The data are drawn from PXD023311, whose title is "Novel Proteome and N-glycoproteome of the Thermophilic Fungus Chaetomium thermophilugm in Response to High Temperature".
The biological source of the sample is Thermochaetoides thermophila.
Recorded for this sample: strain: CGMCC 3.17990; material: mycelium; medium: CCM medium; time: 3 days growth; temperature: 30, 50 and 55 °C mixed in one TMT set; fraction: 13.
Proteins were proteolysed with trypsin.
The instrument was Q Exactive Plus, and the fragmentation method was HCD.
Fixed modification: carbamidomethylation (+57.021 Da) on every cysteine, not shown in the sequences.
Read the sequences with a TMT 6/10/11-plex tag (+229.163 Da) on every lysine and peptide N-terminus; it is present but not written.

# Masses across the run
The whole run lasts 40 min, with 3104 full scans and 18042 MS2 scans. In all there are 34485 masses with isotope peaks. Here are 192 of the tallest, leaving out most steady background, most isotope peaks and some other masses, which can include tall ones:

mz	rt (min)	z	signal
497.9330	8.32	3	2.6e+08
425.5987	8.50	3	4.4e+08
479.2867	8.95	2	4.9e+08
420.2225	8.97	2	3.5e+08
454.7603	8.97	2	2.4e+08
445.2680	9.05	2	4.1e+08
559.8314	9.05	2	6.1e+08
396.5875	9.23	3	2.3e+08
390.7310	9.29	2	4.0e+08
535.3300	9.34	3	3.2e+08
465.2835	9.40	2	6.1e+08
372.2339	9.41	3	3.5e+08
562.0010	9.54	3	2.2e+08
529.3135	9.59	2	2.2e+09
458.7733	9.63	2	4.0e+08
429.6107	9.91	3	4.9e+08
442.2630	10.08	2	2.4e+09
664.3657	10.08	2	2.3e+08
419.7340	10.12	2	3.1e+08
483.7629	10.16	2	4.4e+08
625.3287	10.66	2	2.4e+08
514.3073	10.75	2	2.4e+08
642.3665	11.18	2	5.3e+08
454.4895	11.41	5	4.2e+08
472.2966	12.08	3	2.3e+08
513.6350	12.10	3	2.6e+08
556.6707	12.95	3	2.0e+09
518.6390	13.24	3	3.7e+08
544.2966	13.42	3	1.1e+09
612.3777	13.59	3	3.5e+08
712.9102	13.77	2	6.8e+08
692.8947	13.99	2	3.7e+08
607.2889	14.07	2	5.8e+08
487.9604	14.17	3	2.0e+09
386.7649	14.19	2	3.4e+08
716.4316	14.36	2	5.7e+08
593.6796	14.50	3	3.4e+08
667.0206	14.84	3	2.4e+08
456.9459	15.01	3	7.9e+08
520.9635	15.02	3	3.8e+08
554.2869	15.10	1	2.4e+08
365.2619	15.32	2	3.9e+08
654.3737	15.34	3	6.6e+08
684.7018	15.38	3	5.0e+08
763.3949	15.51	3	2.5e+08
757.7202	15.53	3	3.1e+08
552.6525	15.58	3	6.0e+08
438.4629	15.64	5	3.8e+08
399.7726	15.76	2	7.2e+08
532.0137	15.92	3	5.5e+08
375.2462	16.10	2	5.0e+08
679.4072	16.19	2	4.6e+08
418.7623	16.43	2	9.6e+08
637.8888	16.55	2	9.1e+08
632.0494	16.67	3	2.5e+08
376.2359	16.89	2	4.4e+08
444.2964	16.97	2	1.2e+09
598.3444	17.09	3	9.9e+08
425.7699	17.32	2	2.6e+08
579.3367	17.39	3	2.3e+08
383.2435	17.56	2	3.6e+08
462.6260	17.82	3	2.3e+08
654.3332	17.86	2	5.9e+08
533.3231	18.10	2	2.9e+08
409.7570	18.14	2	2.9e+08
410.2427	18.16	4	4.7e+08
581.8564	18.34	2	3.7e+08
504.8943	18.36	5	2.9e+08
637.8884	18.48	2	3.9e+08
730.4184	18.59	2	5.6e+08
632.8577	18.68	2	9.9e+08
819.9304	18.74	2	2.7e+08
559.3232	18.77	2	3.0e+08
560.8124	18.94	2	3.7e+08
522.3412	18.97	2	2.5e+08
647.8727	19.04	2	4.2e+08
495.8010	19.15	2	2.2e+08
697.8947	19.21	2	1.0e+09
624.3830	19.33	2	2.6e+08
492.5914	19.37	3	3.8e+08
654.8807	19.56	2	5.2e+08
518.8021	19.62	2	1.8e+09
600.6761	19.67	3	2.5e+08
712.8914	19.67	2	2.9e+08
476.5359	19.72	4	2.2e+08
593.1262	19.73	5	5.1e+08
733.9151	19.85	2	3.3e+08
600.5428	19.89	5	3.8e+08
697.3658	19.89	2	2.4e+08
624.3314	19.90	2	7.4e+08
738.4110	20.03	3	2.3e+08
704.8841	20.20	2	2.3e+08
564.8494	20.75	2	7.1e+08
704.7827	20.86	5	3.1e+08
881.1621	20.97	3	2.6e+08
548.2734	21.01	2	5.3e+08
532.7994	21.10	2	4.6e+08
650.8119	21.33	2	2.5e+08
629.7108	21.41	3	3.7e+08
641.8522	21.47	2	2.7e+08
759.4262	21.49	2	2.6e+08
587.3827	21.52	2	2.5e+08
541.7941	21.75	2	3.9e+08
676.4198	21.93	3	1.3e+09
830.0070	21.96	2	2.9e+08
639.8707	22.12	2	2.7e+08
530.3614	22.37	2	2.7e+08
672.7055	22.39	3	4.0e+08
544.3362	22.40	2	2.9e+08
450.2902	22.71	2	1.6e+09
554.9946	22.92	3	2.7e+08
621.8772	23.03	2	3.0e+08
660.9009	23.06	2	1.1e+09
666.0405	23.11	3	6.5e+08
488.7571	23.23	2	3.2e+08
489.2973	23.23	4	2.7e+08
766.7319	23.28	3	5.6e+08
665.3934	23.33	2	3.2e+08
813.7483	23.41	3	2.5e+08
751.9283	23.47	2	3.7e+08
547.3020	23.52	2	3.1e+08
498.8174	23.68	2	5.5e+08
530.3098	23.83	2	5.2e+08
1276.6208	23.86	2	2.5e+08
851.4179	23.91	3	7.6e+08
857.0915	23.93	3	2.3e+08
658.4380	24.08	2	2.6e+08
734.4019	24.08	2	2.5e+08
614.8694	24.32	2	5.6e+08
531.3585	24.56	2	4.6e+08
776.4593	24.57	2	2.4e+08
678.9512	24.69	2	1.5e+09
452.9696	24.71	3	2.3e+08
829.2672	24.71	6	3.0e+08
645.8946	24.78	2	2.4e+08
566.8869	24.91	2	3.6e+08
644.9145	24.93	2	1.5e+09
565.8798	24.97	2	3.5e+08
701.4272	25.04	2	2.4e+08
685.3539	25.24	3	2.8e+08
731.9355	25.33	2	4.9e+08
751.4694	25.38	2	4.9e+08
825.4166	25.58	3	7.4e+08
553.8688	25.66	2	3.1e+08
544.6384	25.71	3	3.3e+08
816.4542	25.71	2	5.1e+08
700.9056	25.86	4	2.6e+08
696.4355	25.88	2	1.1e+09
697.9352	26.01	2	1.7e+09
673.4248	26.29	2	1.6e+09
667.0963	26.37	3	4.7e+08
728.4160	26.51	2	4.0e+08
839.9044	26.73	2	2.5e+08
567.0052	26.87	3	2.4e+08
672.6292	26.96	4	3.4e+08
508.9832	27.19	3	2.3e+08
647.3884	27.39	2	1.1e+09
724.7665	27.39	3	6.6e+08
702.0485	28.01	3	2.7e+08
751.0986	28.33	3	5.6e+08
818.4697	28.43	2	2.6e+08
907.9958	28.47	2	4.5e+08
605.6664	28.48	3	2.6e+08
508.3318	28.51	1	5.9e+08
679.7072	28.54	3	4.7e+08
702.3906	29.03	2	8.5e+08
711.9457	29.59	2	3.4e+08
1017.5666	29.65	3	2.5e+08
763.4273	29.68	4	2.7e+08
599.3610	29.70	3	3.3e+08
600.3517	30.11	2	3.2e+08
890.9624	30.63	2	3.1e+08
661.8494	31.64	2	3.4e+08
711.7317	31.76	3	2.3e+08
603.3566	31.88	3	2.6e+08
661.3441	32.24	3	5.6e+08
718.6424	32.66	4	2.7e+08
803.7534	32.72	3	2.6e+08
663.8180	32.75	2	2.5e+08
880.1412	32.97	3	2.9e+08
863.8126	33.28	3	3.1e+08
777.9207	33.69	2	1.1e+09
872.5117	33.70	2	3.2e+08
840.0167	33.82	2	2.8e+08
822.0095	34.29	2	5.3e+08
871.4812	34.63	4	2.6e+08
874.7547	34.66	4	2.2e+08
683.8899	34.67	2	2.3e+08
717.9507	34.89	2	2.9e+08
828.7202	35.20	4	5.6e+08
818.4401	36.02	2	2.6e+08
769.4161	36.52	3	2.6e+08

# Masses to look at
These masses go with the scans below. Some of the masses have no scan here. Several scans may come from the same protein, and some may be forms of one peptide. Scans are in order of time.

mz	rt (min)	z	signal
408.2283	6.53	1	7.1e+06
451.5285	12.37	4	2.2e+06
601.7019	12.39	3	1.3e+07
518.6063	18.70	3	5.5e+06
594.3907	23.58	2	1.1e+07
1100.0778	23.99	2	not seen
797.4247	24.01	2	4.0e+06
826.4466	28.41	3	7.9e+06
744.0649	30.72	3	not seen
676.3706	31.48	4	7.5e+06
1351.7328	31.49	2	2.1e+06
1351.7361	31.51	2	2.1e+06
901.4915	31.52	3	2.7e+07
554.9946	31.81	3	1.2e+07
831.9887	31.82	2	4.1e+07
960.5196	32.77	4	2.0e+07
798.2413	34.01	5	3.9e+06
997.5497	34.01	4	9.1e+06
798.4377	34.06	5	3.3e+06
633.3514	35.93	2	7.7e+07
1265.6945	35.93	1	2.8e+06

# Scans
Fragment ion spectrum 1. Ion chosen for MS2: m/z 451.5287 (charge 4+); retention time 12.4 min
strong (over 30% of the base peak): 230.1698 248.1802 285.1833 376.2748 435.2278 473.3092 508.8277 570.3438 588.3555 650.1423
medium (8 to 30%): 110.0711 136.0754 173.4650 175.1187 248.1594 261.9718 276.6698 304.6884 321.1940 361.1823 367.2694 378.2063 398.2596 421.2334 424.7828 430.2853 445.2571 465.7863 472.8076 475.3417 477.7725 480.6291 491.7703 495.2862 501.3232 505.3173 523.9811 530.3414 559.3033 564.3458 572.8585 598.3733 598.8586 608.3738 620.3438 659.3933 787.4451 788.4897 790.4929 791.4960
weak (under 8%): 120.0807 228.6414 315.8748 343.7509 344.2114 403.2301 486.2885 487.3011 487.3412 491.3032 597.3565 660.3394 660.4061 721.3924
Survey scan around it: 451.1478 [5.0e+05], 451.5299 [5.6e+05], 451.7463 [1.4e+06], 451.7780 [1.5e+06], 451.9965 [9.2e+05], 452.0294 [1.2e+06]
Candidate peptides:
  SLASAQAPDKK	near certain
From: Vps72/YL1 C-terminal domain-containing protein (CTHT_0032670, G0S590, Chaetomium thermophilum)
Labelled peaks: [(230.1698, "whole tag"), (315.8748, "y4³⁺"), (344.2114, "y9⁴⁺"), (367.2694, "y2²⁺"), (376.2748, "y1"), (424.7828, "y3²⁺"), (430.2853, "b2"), (473.3092, "y4²⁺"), (501.3232, "b3"), (508.8277, "y5²⁺"), (564.3458, "y6-NH3²⁺"), (570.3438, "b4-H2O"), (572.8585, "y6²⁺"), (588.3555, "b4"), (608.3738, "y7²⁺"), (659.3933, "b5"), (787.4451, "b6")]

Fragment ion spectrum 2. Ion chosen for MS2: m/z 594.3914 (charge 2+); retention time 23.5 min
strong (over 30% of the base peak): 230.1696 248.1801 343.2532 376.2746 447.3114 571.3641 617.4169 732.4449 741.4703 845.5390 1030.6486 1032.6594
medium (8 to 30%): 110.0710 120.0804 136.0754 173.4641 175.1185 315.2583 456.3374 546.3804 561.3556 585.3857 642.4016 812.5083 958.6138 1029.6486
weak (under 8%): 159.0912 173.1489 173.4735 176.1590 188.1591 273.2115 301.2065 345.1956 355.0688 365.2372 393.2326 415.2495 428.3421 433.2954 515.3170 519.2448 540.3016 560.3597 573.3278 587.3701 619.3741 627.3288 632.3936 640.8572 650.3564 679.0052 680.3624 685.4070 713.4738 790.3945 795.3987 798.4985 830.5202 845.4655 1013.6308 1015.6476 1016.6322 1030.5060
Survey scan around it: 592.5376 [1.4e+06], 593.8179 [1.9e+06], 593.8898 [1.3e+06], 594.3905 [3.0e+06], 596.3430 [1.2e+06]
Candidate peptides:
  LLDAVAK	very likely
From: Pseudouridylate synthase-like protein (CTHT_0004770, G0RXY9, Chaetomium thermophilum)
Labelled peaks: [(230.1696, "whole tag"), (315.2583, "a1"), (343.2532, "b1"), (376.2746, "y1"), (428.3421, "a2"), (447.3114, "y2"), (456.3374, "b2"), (546.3804, "y3"), (571.3641, "b3"), (585.3857, "precursor-H2O²⁺"), (617.4169, "y4"), (642.4016, "b4"), (713.4738, "a5"), (732.4449, "y5"), (741.4703, "b5"), (812.5083, "b6")]

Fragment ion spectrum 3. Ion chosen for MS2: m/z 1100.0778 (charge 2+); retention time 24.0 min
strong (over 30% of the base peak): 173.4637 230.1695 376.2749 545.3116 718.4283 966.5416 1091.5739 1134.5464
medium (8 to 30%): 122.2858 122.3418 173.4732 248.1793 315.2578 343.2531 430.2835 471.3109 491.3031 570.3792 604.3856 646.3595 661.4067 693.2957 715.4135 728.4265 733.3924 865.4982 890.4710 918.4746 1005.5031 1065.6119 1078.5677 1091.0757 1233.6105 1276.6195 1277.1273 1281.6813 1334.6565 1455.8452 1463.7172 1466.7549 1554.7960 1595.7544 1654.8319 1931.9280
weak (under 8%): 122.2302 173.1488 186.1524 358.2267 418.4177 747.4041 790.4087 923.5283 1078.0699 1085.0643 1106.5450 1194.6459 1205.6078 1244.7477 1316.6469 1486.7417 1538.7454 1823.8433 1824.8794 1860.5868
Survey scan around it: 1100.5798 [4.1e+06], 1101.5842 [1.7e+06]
Candidate peptides:
  LSDTSGQSEVTFGGIDK	near certain
From: Aspartic-type endopeptidase-like protein (CTHT_0016370, G0S288, Chaetomium thermophilum)
Labelled peaks: [(230.1695, "whole tag"), (315.2578, "a1"), (343.2531, "b1"), (376.2749, "y1"), (430.2835, "b2"), (491.3031, "y2"), (545.3116, "b3"), (604.3856, "y3"), (646.3595, "b4"), (661.4067, "y4"), (718.4283, "y5"), (733.3924, "b5"), (790.4087, "b6"), (865.4982, "y6"), (890.4710, "a7"), (918.4746, "b7"), (966.5416, "y7"), (1005.5031, "b8"), (1065.6119, "y8"), (1091.0757, "precursor-H2O²⁺"), (1091.5739, "precursor-NH3²⁺"), (1106.5450, "a9"), (1134.5464, "b9"), (1194.6459, "y9"), (1233.6105, "b10"), (1281.6813, "y10"), (1316.6469, "b11-H2O"), (1334.6565, "b11"), (1463.7172, "b12-H2O"), (1466.7549, "y12"), (1538.7454, "b13"), (1595.7544, "b14"), (1654.8319, "y14")]

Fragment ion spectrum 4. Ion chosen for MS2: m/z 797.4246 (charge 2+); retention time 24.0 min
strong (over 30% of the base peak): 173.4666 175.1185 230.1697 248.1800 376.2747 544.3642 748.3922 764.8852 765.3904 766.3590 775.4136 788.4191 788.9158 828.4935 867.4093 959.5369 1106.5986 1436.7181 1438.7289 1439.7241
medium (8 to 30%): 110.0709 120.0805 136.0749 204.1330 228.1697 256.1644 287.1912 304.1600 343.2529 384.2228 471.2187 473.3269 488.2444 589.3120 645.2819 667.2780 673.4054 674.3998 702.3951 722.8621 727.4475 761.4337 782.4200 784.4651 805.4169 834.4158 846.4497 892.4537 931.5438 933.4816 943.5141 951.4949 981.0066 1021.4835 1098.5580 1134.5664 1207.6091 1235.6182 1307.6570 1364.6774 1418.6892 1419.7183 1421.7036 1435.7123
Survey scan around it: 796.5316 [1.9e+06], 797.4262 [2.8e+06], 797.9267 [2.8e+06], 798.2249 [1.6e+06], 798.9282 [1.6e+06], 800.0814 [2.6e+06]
Candidate peptides:
  GTSNLSGLFPSER	near certain
From: Putative cleavage and polyadenylation protein (CTHT_0073250, G0SHT0, Chaetomium thermophilum)
Labelled peaks: [(120.0805, "imm(F)"), (175.1185, "y1"), (230.1697, "whole tag"), (287.1912, "b1"), (304.1600, "y2"), (471.2187, "y4-NH3"), (488.2444, "y4"), (589.3120, "b4"), (674.3998, "a5"), (702.3951, "b5"), (748.3922, "y6"), (788.4191, "precursor-H2O²⁺"), (788.9158, "precursor-NH3²⁺"), (805.4169, "y7"), (846.4497, "b7"), (892.4537, "y8"), (931.5438, "a8"), (959.5369, "b8"), (1106.5986, "b9"), (1307.6570, "y12"), (1419.7183, "b12")]

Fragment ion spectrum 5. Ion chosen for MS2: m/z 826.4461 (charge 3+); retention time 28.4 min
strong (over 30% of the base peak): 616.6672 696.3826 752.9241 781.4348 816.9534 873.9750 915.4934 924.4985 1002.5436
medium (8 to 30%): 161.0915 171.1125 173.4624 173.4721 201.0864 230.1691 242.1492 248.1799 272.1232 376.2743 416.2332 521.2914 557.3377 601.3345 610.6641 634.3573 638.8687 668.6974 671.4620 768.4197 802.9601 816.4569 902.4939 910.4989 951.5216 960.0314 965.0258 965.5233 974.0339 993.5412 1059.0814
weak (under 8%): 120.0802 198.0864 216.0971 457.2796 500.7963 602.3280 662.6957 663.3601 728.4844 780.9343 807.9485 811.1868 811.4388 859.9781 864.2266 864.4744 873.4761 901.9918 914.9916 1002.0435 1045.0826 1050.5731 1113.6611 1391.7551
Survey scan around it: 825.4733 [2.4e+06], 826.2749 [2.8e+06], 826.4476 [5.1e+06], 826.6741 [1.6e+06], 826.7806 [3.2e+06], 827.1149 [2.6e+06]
Candidate peptides:
  KYYSIYDLGANTVGLAEAA	near certain
From: Aspartic-type endopeptidase-like protein (CTHT_0016370, G0S288, Chaetomium thermophilum)
Labelled peaks: [(161.0915, "y2"), (171.1125, "internal LG"), (198.0864, "internal NT-H2O"), (201.0864, "internal AE"), (216.0971, "internal NT"), (230.1691, "whole tag"), (242.1492, "internal LGA"), (272.1232, "y3-H2O"), (457.2796, "b3²⁺"), (500.7963, "b4²⁺"), (557.3377, "b5²⁺"), (638.8687, "b6²⁺"), (696.3826, "b7²⁺"), (752.9241, "b8²⁺"), (781.4348, "b9²⁺"), (807.9485, "b10-H2O²⁺"), (816.9534, "b10²⁺"), (873.9750, "b11²⁺"), (915.4934, "b12-H2O²⁺"), (924.4985, "b12²⁺"), (965.0258, "b13-H2O²⁺"), (965.5233, "b13-NH3²⁺"), (974.0339, "b13²⁺"), (993.5412, "b14-H2O²⁺"), (1002.5436, "b14²⁺"), (1050.5731, "b15-NH3²⁺"), (1059.0814, "b15²⁺"), (1113.6611, "b5"), (1391.7551, "b7")]

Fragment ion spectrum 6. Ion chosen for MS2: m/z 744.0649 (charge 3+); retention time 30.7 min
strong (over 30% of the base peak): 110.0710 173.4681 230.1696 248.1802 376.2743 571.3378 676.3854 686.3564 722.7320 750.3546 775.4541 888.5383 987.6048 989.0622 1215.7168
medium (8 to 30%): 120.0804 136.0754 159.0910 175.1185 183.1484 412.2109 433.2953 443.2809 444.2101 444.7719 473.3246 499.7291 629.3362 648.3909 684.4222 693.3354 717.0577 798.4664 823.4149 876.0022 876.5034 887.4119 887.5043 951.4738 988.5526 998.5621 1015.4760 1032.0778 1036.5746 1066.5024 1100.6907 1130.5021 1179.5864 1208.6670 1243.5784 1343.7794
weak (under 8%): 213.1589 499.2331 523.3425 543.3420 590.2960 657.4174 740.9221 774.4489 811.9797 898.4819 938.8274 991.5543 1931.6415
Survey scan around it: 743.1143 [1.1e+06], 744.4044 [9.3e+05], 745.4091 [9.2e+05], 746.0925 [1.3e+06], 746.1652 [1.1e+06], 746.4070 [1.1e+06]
Candidate peptides:
  FEGLVLVIDQHGGSGGM(ox)LR	near certain
From: L-type lectin-like domain-containing protein (CTHT_0024750, G0S5M0, Chaetomium thermophilum)
Labelled peaks: [(110.0710, "imm(H)"), (120.0804, "imm(F)"), (175.1185, "y1"), (213.1589, "internal LV"), (230.1696, "whole tag"), (412.2109, "y9-CH4SO²⁺"), (444.2101, "y9²⁺"), (499.2331, "y10-H2O²⁺"), (499.7291, "y10-NH3²⁺"), (629.3362, "y7-CH4SO"), (648.3909, "a4"), (676.3854, "b4"), (686.3564, "y8-CH4SO"), (693.3354, "y7"), (722.7320, "precursor-CH4SO³⁺"), (740.9221, "b11²⁺"), (750.3546, "y8"), (775.4541, "b5"), (823.4149, "y9-CH4SO"), (887.4119, "y9"), (888.5383, "b6"), (898.4819, "b16²⁺"), (951.4738, "y10-CH4SO"), (987.6048, "b7"), (1015.4760, "y10"), (1066.5024, "y11-CH4SO"), (1100.6907, "b8"), (1130.5021, "y11"), (1179.5864, "y12-CH4SO"), (1215.7168, "b9"), (1243.5784, "y12"), (1343.7794, "b10")]
Probable co-eluting peptide: AAAQINLSPQQGKPLTFSFIEVR, 4+, precursor 744.18. Ions: b3 443.2809, b4 571.3378, b5 684.4222, b6 798.4664, y10 1208.6670

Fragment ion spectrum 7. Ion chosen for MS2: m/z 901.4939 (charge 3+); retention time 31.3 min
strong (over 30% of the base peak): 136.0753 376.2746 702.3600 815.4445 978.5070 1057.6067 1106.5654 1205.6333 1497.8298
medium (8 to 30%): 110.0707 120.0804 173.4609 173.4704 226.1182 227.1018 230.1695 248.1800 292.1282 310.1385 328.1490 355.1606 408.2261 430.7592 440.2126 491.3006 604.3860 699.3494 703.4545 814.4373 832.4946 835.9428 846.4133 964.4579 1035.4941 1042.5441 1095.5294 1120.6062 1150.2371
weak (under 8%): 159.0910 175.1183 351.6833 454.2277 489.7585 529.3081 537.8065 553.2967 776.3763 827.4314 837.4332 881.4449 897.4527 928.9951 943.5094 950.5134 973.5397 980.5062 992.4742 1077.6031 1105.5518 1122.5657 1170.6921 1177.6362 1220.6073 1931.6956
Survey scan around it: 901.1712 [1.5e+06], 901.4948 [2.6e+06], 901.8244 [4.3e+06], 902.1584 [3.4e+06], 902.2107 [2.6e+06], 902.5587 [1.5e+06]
Candidate peptides:
  AGGTADLYQVPETLPQEVLDK	near certain
From: Putative cytoplasm protein (CTHT_0055190, G0SBY0, Chaetomium thermophilum)
Labelled peaks: [(136.0753, "imm(Y)"), (226.1182, "internal PQ"), (227.1018, "internal PE"), (230.1695, "whole tag"), (292.1282, "internal YQ"), (310.1385, "internal PET-H2O"), (328.1490, "internal PET"), (355.1606, "internal PQE"), (376.2746, "y1"), (454.2277, "internal QVPE"), (491.3006, "y2"), (529.3081, "y7²⁺"), (604.3860, "y3"), (702.3600, "b6"), (703.4545, "y4"), (815.4445, "b7"), (832.4946, "y5"), (950.5134, "a8"), (978.5070, "b8"), (1057.6067, "y7"), (1106.5654, "b9"), (1170.6921, "y8"), (1177.6362, "a10"), (1205.6333, "b10"), (1497.8298, "y11")]

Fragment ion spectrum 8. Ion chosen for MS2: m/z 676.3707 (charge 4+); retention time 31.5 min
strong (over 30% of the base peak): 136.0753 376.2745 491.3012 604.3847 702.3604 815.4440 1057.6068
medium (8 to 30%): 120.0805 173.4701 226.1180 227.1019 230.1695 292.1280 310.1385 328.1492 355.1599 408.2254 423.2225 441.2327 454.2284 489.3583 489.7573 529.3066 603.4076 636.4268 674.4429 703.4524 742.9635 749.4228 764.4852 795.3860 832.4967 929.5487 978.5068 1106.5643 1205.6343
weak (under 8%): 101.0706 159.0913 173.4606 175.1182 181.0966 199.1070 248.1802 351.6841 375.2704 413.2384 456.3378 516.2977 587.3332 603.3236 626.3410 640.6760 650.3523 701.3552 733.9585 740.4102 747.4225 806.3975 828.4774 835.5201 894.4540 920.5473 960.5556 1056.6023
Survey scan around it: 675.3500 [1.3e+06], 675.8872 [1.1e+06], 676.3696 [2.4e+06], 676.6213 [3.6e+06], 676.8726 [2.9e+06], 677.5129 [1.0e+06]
Same neutral mass as scan 7, at another charge and at about the same time. The peaks in common include that scan's b10, y1, y2, y3, y4, y5, y7 and y7²⁺.
Candidate peptides:
  AGGTADLYQVPETLPQEVLDK	near certain
From: Putative cytoplasm protein (CTHT_0055190, G0SBY0, Chaetomium thermophilum)
Labelled peaks: [(101.0706, "imm(Q)"), (136.0753, "imm(Y)"), (199.1070, "internal PE-CO"), (226.1180, "internal PQ"), (227.1019, "internal PE"), (230.1695, "whole tag"), (292.1280, "internal YQ"), (310.1385, "internal PET-H2O"), (328.1492, "internal PET"), (355.1599, "internal PQE"), (376.2745, "y1"), (441.2327, "internal PETL"), (454.2284, "internal QVPE"), (491.3012, "y2"), (516.2977, "b4"), (529.3066, "y7²⁺"), (587.3332, "b5"), (604.3847, "y3"), (702.3604, "b6"), (703.4524, "y4"), (740.4102, "y11-H2O²⁺"), (749.4228, "y11²⁺"), (815.4440, "b7"), (832.4967, "y5"), (960.5556, "y6"), (978.5068, "b8"), (1057.6068, "y7"), (1106.5643, "b9"), (1205.6343, "b10")]

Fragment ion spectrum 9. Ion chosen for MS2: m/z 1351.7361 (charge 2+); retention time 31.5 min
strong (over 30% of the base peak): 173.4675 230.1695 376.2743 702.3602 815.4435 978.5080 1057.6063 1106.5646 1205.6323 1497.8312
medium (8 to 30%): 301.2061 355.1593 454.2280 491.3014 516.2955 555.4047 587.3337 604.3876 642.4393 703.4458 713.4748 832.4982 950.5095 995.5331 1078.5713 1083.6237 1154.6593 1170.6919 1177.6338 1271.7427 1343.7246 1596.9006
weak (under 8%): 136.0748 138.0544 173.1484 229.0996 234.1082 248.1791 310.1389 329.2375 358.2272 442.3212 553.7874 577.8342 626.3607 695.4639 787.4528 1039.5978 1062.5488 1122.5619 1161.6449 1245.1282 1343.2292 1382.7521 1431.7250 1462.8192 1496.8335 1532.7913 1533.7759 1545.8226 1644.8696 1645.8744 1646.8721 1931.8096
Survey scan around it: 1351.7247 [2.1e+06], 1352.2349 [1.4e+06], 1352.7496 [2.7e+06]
The same neutral mass as scan 7, at another charge and at about the same time. The peaks in common include scan 7's b10, y1, y2, y3, y5, y7, y8 and y11.
Candidate peptides:
  AGGTADLYQVPETLPQEVLDK	near certain
From: Putative cytoplasm protein (CTHT_0055190, G0SBY0, Chaetomium thermophilum)
Labelled peaks: [(136.0748, "imm(Y)"), (230.1695, "whole tag"), (301.2061, "b1"), (355.1593, "internal PQE"), (358.2272, "b2"), (376.2743, "y1"), (454.2280, "internal QVPE"), (491.3014, "y2"), (516.2955, "b4"), (587.3337, "b5"), (604.3876, "y3"), (702.3602, "b6"), (787.4528, "a7"), (815.4435, "b7"), (832.4982, "y5"), (950.5095, "a8"), (978.5080, "b8"), (1039.5978, "y7-H2O"), (1057.6063, "y7"), (1078.5713, "a9"), (1106.5646, "b9"), (1170.6919, "y8"), (1177.6338, "a10"), (1205.6323, "b10"), (1271.7427, "y9"), (1343.2292, "precursor-NH3²⁺"), (1343.7246, "precursor-NH3²⁺ iso1"), (1431.7250, "b12"), (1497.8312, "y11"), (1596.9006, "y12")]

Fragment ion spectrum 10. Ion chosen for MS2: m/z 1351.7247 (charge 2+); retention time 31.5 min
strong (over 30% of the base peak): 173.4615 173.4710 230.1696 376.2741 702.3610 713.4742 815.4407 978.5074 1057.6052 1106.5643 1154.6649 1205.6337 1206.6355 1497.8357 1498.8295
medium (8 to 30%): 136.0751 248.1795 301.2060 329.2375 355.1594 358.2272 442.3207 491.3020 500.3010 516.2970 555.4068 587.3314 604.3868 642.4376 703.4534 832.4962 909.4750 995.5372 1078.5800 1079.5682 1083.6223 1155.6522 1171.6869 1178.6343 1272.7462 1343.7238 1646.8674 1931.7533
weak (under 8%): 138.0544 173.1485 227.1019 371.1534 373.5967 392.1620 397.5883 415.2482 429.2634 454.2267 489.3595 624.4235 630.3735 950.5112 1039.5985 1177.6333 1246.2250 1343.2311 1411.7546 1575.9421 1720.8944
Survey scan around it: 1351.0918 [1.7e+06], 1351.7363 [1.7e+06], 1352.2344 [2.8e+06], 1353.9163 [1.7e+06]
Same neutral mass as scan 8, in a different charge state and at about the same time. Recurring here: that scan's b9, b10, y1, y2, y3, y4, y5 and y7.
Candidate peptides:
  AGGTADLYQVPETLPQEVLDK	very likely
From: Putative cytoplasm protein (CTHT_0055190, G0SBY0, Chaetomium thermophilum)
Labelled peaks: [(136.0751, "imm(Y)"), (227.1019, "internal PE"), (230.1696, "whole tag"), (301.2060, "b1"), (355.1594, "internal PQE"), (358.2272, "b2"), (376.2741, "y1"), (415.2482, "b3"), (454.2267, "internal QVPE"), (491.3020, "y2"), (516.2970, "b4"), (587.3314, "b5"), (604.3868, "y3"), (702.3610, "b6"), (703.4534, "y4"), (815.4407, "b7"), (832.4962, "y5"), (950.5112, "a8"), (978.5074, "b8"), (1039.5985, "y7-H2O"), (1057.6052, "y7"), (1106.5643, "b9"), (1177.6333, "a10"), (1205.6337, "b10"), (1206.6355, "b10 iso1"), (1343.2311, "precursor-NH3²⁺"), (1343.7238, "precursor-NH3²⁺ iso1"), (1497.8357, "y11"), (1498.8295, "y11 iso1")]

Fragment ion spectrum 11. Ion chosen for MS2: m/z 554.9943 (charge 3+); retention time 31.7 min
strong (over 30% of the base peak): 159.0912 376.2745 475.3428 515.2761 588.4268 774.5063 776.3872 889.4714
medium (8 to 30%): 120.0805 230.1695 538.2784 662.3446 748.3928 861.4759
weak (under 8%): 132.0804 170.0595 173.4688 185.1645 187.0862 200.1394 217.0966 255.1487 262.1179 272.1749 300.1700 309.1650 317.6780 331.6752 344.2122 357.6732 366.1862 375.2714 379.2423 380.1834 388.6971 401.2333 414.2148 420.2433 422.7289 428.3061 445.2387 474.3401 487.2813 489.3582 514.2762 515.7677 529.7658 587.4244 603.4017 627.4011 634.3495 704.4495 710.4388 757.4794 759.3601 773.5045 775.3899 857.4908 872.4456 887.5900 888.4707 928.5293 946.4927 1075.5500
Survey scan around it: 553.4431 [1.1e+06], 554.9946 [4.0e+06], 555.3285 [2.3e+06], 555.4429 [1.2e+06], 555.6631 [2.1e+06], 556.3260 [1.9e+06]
Candidate peptides:
  GGGNFNIWLVK	near certain
From: L-type lectin-like domain-containing protein (CTHT_0024750, G0S5M0, Chaetomium thermophilum)
Labelled peaks: [(120.0805, "imm(F)"), (159.0912, "imm(W)"), (230.1695, "whole tag"), (262.1179, "internal NF"), (272.1749, "internal IW-CO"), (300.1700, "internal IW"), (344.2122, "b2"), (376.2745, "y1"), (379.2423, "y4-NH3²⁺"), (401.2333, "b3"), (414.2148, "internal NIW"), (475.3428, "y2"), (487.2813, "a4"), (515.2761, "b4"), (588.4268, "y3"), (634.3495, "a5"), (662.3446, "b5"), (748.3928, "a6"), (757.4794, "y4-NH3"), (759.3601, "b6-NH3"), (774.5063, "y4"), (776.3872, "b6"), (861.4759, "a7"), (872.4456, "b7-NH3"), (887.5900, "y5"), (889.4714, "b7"), (1075.5500, "b8")]

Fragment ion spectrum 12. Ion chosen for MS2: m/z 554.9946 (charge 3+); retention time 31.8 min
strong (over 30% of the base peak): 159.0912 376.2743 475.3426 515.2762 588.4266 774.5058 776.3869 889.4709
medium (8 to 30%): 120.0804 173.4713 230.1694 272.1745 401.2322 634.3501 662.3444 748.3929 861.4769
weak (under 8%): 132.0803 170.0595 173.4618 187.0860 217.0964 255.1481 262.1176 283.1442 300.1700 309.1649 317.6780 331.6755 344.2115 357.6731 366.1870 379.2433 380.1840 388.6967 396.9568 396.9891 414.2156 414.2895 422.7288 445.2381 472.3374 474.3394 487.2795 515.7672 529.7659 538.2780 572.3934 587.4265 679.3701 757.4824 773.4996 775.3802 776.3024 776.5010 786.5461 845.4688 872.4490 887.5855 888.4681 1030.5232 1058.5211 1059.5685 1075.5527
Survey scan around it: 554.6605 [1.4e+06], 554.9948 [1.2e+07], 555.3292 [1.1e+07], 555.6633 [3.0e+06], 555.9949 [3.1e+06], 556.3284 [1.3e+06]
The same precursor as scan 11 and at about the same time. The peaks in common include that scan's b6, b7, b8, y1, y2, y3, y4 and y5.
Candidate peptides:
  GGGNFNIWLVK	near certain
From: L-type lectin-like domain-containing protein (CTHT_0024750, G0S5M0, Chaetomium thermophilum)
Labelled peaks: [(120.0804, "imm(F)"), (159.0912, "imm(W)"), (230.1694, "whole tag"), (262.1176, "internal NF"), (272.1745, "internal IW-CO"), (300.1700, "internal IW"), (344.2115, "b2"), (376.2743, "y1"), (379.2433, "y4-NH3²⁺"), (401.2322, "b3"), (414.2156, "internal NIW"), (475.3426, "y2"), (487.2795, "a4"), (515.2762, "b4"), (588.4266, "y3"), (634.3501, "a5"), (662.3444, "b5"), (748.3929, "a6"), (757.4824, "y4-NH3"), (774.5058, "y4"), (776.3869, "b6"), (861.4769, "a7"), (872.4490, "b7-NH3"), (887.5855, "y5"), (889.4709, "b7"), (1058.5211, "b8-NH3"), (1075.5527, "b8")]

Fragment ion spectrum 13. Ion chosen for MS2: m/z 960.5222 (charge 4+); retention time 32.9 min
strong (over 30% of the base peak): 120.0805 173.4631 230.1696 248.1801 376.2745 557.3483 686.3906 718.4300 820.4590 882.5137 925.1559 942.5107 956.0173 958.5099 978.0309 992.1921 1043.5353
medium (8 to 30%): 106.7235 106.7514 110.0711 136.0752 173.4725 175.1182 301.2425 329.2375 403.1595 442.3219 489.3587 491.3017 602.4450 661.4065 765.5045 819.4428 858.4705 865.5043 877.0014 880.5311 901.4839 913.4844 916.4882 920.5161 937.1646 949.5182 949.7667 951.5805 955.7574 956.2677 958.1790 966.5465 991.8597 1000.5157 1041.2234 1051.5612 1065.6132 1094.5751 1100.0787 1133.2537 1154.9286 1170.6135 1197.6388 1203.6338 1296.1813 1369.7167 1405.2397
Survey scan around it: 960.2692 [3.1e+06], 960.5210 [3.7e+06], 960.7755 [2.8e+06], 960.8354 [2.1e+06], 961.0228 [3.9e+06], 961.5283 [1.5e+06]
Candidate peptides:
  VIDEPVFAFYLSDTSGQSEVTFGGIDKTK as its M+1 isotope	likely
From: Aspartic-type endopeptidase-like protein (CTHT_0016370, G0S288, Chaetomium thermophilum), if the peptide is right
Labelled peaks: [(120.0805, "imm(F)"), (136.0752, "imm(Y)"), (230.1696, "whole tag"), (301.2425, "a1"), (329.2375, "b1"), (376.2745, "y1"), (442.3219, "b2"), (557.3483, "b3"), (686.3906, "b4"), (882.5137, "b6"), (913.4844, "y21³⁺"), (937.1646, "y22³⁺"), (955.7574, "precursor-H2O⁴⁺"), (956.0173, "precursor-NH3⁴⁺"), (956.2677, "precursor-NH3⁴⁺ iso1"), (1051.5612, "y25³⁺"), (1094.5751, "y26³⁺"), (1170.6135, "y28³⁺"), (1296.1813, "y20²⁺"), (1369.7167, "y21²⁺"), (1405.2397, "y22²⁺")]

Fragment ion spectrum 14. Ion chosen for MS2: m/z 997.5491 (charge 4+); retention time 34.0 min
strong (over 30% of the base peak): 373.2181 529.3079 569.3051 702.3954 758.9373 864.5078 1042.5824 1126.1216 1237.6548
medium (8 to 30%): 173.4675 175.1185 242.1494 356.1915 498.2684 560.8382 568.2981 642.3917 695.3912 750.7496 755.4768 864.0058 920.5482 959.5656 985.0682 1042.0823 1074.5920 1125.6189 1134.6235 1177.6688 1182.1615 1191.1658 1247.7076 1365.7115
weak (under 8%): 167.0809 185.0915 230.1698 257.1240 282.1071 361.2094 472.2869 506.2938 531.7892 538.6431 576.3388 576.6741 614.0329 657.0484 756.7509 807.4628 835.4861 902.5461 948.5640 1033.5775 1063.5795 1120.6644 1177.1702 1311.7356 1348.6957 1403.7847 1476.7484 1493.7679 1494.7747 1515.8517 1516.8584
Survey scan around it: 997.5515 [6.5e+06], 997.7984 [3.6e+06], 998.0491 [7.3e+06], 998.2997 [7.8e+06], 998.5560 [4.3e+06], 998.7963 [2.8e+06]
Candidate peptides:
  MHAPPKPADIPILEDPSILQQYDGFLLGVPTR	near certain
From: Putative cytoplasm protein (CTHT_0055190, G0SBY0, Chaetomium thermophilum)
Labelled peaks: [(167.0809, "internal PS-H2O"), (175.1185, "y1"), (185.0915, "internal PS"), (230.1698, "whole tag"), (242.1494, "internal LQ"), (257.1240, "internal QQ"), (356.1915, "y3-NH3"), (361.2094, "b1"), (373.2181, "y3"), (472.2869, "y4"), (498.2684, "b2"), (506.2938, "b10³⁺"), (529.3079, "y5"), (538.6431, "b11³⁺"), (560.8382, "b6²⁺"), (568.2981, "internal PILED"), (569.3051, "b3"), (576.3388, "b12³⁺"), (576.6741, "b12³⁺ iso1"), (614.0329, "b13³⁺"), (642.3917, "y6"), (657.0484, "b14³⁺"), (695.3912, "b15³⁺"), (702.3954, "b9²⁺"), (755.4768, "y7"), (756.7509, "b17³⁺"), (758.9373, "b10²⁺"), (807.4628, "b11²⁺"), (835.4861, "internal PPKPAD"), (864.0058, "b12²⁺"), (864.5078, "b12²⁺ iso1"), (902.5461, "y8"), (920.5482, "b13²⁺"), (959.5656, "y9"), (985.0682, "b14²⁺"), (1033.5775, "b15-H2O²⁺"), (1042.5824, "b15²⁺"), (1074.5920, "y10"), (1120.6644, "b6"), (1125.6189, "b17-H2O²⁺"), (1126.1216, "b17-H2O²⁺ iso1"), (1134.6235, "b17²⁺"), (1182.1615, "b18-H2O²⁺"), (1191.1658, "b18²⁺"), (1237.6548, "y11"), (1247.7076, "b19²⁺"), (1311.7356, "b20²⁺"), (1348.6957, "y12-NH3"), (1365.7115, "y12"), (1403.7847, "b9"), (1476.7484, "y13-NH3"), (1493.7679, "y13"), (1494.7747, "y13 iso1"), (1516.8584, "b10")]

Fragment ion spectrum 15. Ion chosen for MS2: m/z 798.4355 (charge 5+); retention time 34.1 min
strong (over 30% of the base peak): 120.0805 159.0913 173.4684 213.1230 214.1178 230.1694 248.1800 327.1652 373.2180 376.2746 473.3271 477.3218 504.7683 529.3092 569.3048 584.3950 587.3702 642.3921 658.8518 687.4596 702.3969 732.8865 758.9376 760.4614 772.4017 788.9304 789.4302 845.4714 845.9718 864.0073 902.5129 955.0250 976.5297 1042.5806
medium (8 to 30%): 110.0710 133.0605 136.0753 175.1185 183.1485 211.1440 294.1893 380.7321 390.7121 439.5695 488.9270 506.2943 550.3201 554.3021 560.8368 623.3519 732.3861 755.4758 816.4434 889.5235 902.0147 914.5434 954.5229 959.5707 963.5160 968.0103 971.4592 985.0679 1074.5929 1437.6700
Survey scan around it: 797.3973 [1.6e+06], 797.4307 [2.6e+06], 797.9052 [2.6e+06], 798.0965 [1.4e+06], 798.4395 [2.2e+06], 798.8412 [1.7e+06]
Candidate peptides:
  MHAPPKPADIPILEDPSILQ(deam)QYDGFLLGVPTR	long shot
  MHAPPKPADIPILEDPSILQQ(deam)YDGFLLGVPTR	long shot
  MHAPPKPADIPILEDPSILQQYDGFLLGVPTR as its M+1 isotope	long shot
From: Putative cytoplasm protein (CTHT_0055190, G0SBY0, Chaetomium thermophilum)
Labelled peaks for the first candidate: [(110.0710, "imm(H)"), (120.0805, "imm(F)"), (136.0753, "imm(Y)"), (175.1185, "y1"), (230.1694, "whole tag"), (373.2180, "y3"), (506.2943, "b10³⁺"), (529.3092, "y5"), (560.8368, "b6²⁺"), (569.3048, "b3"), (642.3921, "y6"), (702.3969, "b9²⁺"), (755.4758, "y7"), (758.9376, "b10²⁺"), (864.0073, "b12²⁺"), (959.5707, "y9"), (985.0679, "b14²⁺"), (1042.5806, "b15²⁺"), (1074.5929, "y10")]

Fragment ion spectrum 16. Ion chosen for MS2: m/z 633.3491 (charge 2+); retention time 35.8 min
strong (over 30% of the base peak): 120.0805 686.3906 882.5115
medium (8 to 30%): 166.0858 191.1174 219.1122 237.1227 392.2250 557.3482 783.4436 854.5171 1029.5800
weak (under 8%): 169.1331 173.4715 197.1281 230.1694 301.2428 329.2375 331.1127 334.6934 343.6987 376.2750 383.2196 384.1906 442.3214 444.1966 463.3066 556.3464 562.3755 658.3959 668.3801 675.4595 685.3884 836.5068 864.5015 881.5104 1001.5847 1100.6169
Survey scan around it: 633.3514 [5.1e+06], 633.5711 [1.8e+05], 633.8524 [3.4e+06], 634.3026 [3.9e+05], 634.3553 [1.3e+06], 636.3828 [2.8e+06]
Candidate peptides:
  VIDEPVFAF	near certain
From: Aspartic-type endopeptidase-like protein (CTHT_0016370, G0S288, Chaetomium thermophilum)
Labelled peaks: [(120.0805, "imm(F)"), (166.0858, "y1"), (169.1331, "internal PV-CO"), (197.1281, "internal PV"), (219.1122, "y2-H2O"), (230.1694, "whole tag"), (237.1227, "y2"), (301.2428, "a1"), (329.2375, "b1"), (384.1906, "y3"), (442.3214, "b2"), (557.3482, "b3"), (658.3959, "a4"), (668.3801, "b4-H2O"), (686.3906, "b4"), (783.4436, "b5"), (854.5171, "a6"), (864.5015, "b6-H2O"), (882.5115, "b6"), (1001.5847, "a7"), (1029.5800, "b7"), (1100.6169, "b8")]

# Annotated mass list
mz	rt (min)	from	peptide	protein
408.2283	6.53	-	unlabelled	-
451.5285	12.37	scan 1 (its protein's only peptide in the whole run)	SLASAQAPDKK	Vps72/YL1 C-terminal domain-containing protein (G0S590) (rests on one peptide)
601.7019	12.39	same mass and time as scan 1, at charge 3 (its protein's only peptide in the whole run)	SLASAQAPDKK	Vps72/YL1 C-terminal domain-containing protein (G0S590) (rests on one peptide)
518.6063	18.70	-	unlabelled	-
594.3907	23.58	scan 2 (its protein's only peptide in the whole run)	LLDAVAK	Pseudouridylate synthase-like protein (G0RXY9) (rests on one peptide)
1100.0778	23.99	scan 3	LSDTSGQSEVTFGGIDK	Aspartic-type endopeptidase-like protein (G0S288)
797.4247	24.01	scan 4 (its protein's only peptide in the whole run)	GTSNLSGLFPSER	Putative cleavage and polyadenylation protein (G0SHT0) (rests on one peptide)
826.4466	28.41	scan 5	KYYSIYDLGANTVGLAEAA	Aspartic-type endopeptidase-like protein (G0S288)
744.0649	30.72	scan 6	FEGLVLVIDQHGGSGGM(ox)LR	L-type lectin-like domain-containing protein (G0S5M0)
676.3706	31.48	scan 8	AGGTADLYQVPETLPQEVLDK	Putative cytoplasm protein (G0SBY0)
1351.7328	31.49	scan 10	AGGTADLYQVPETLPQEVLDK	Putative cytoplasm protein (G0SBY0)
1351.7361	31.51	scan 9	AGGTADLYQVPETLPQEVLDK	Putative cytoplasm protein (G0SBY0)
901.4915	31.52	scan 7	AGGTADLYQVPETLPQEVLDK	Putative cytoplasm protein (G0SBY0)
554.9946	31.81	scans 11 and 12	GGGNFNIWLVK	L-type lectin-like domain-containing protein (G0S5M0)
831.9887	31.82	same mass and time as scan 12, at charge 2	GGGNFNIWLVK	L-type lectin-like domain-containing protein (G0S5M0)
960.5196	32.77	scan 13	VIDEPVFAFYLSDTSGQSEVTFGGIDKTK as its M+1 isotope (uncertain)	Aspartic-type endopeptidase-like protein (G0S288), if the peptide is right
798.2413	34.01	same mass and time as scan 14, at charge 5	MHAPPKPADIPILEDPSILQQYDGFLLGVPTR	Putative cytoplasm protein (G0SBY0)
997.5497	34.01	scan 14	MHAPPKPADIPILEDPSILQQYDGFLLGVPTR	Putative cytoplasm protein (G0SBY0)
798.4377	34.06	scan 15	MHAPPKPADIPILEDPSILQ(deam)QYDGFLLGVPTR (uncertain)	Putative cytoplasm protein (G0SBY0)
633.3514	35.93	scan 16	VIDEPVFAF	Aspartic-type endopeptidase-like protein (G0S288)
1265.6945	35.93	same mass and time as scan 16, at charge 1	VIDEPVFAF	Aspartic-type endopeptidase-like protein (G0S288)

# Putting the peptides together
- Scans 3, 5 and 16: 3 peptides of Aspartic-type endopeptidase-like protein (CTHT_0016370, G0S288, Chaetomium thermophilum). These scans cover residues 217-225, 227-243 and 378-396 of its 396 residues. Scan 13 may belong here too.
- Scans 6, 11 and 12: 2 peptides of L-type lectin-like domain-containing protein (CTHT_0024750, G0S5M0, Chaetomium thermophilum). These scans cover residues 100-110 and 127-145 of its 453 residues.
- Scans 7, 8, 9, 10, 14 and 15: 2 peptides of Putative cytoplasm protein (CTHT_0055190, G0SBY0, Chaetomium thermophilum). These scans cover residues 30-82 of its 517 residues.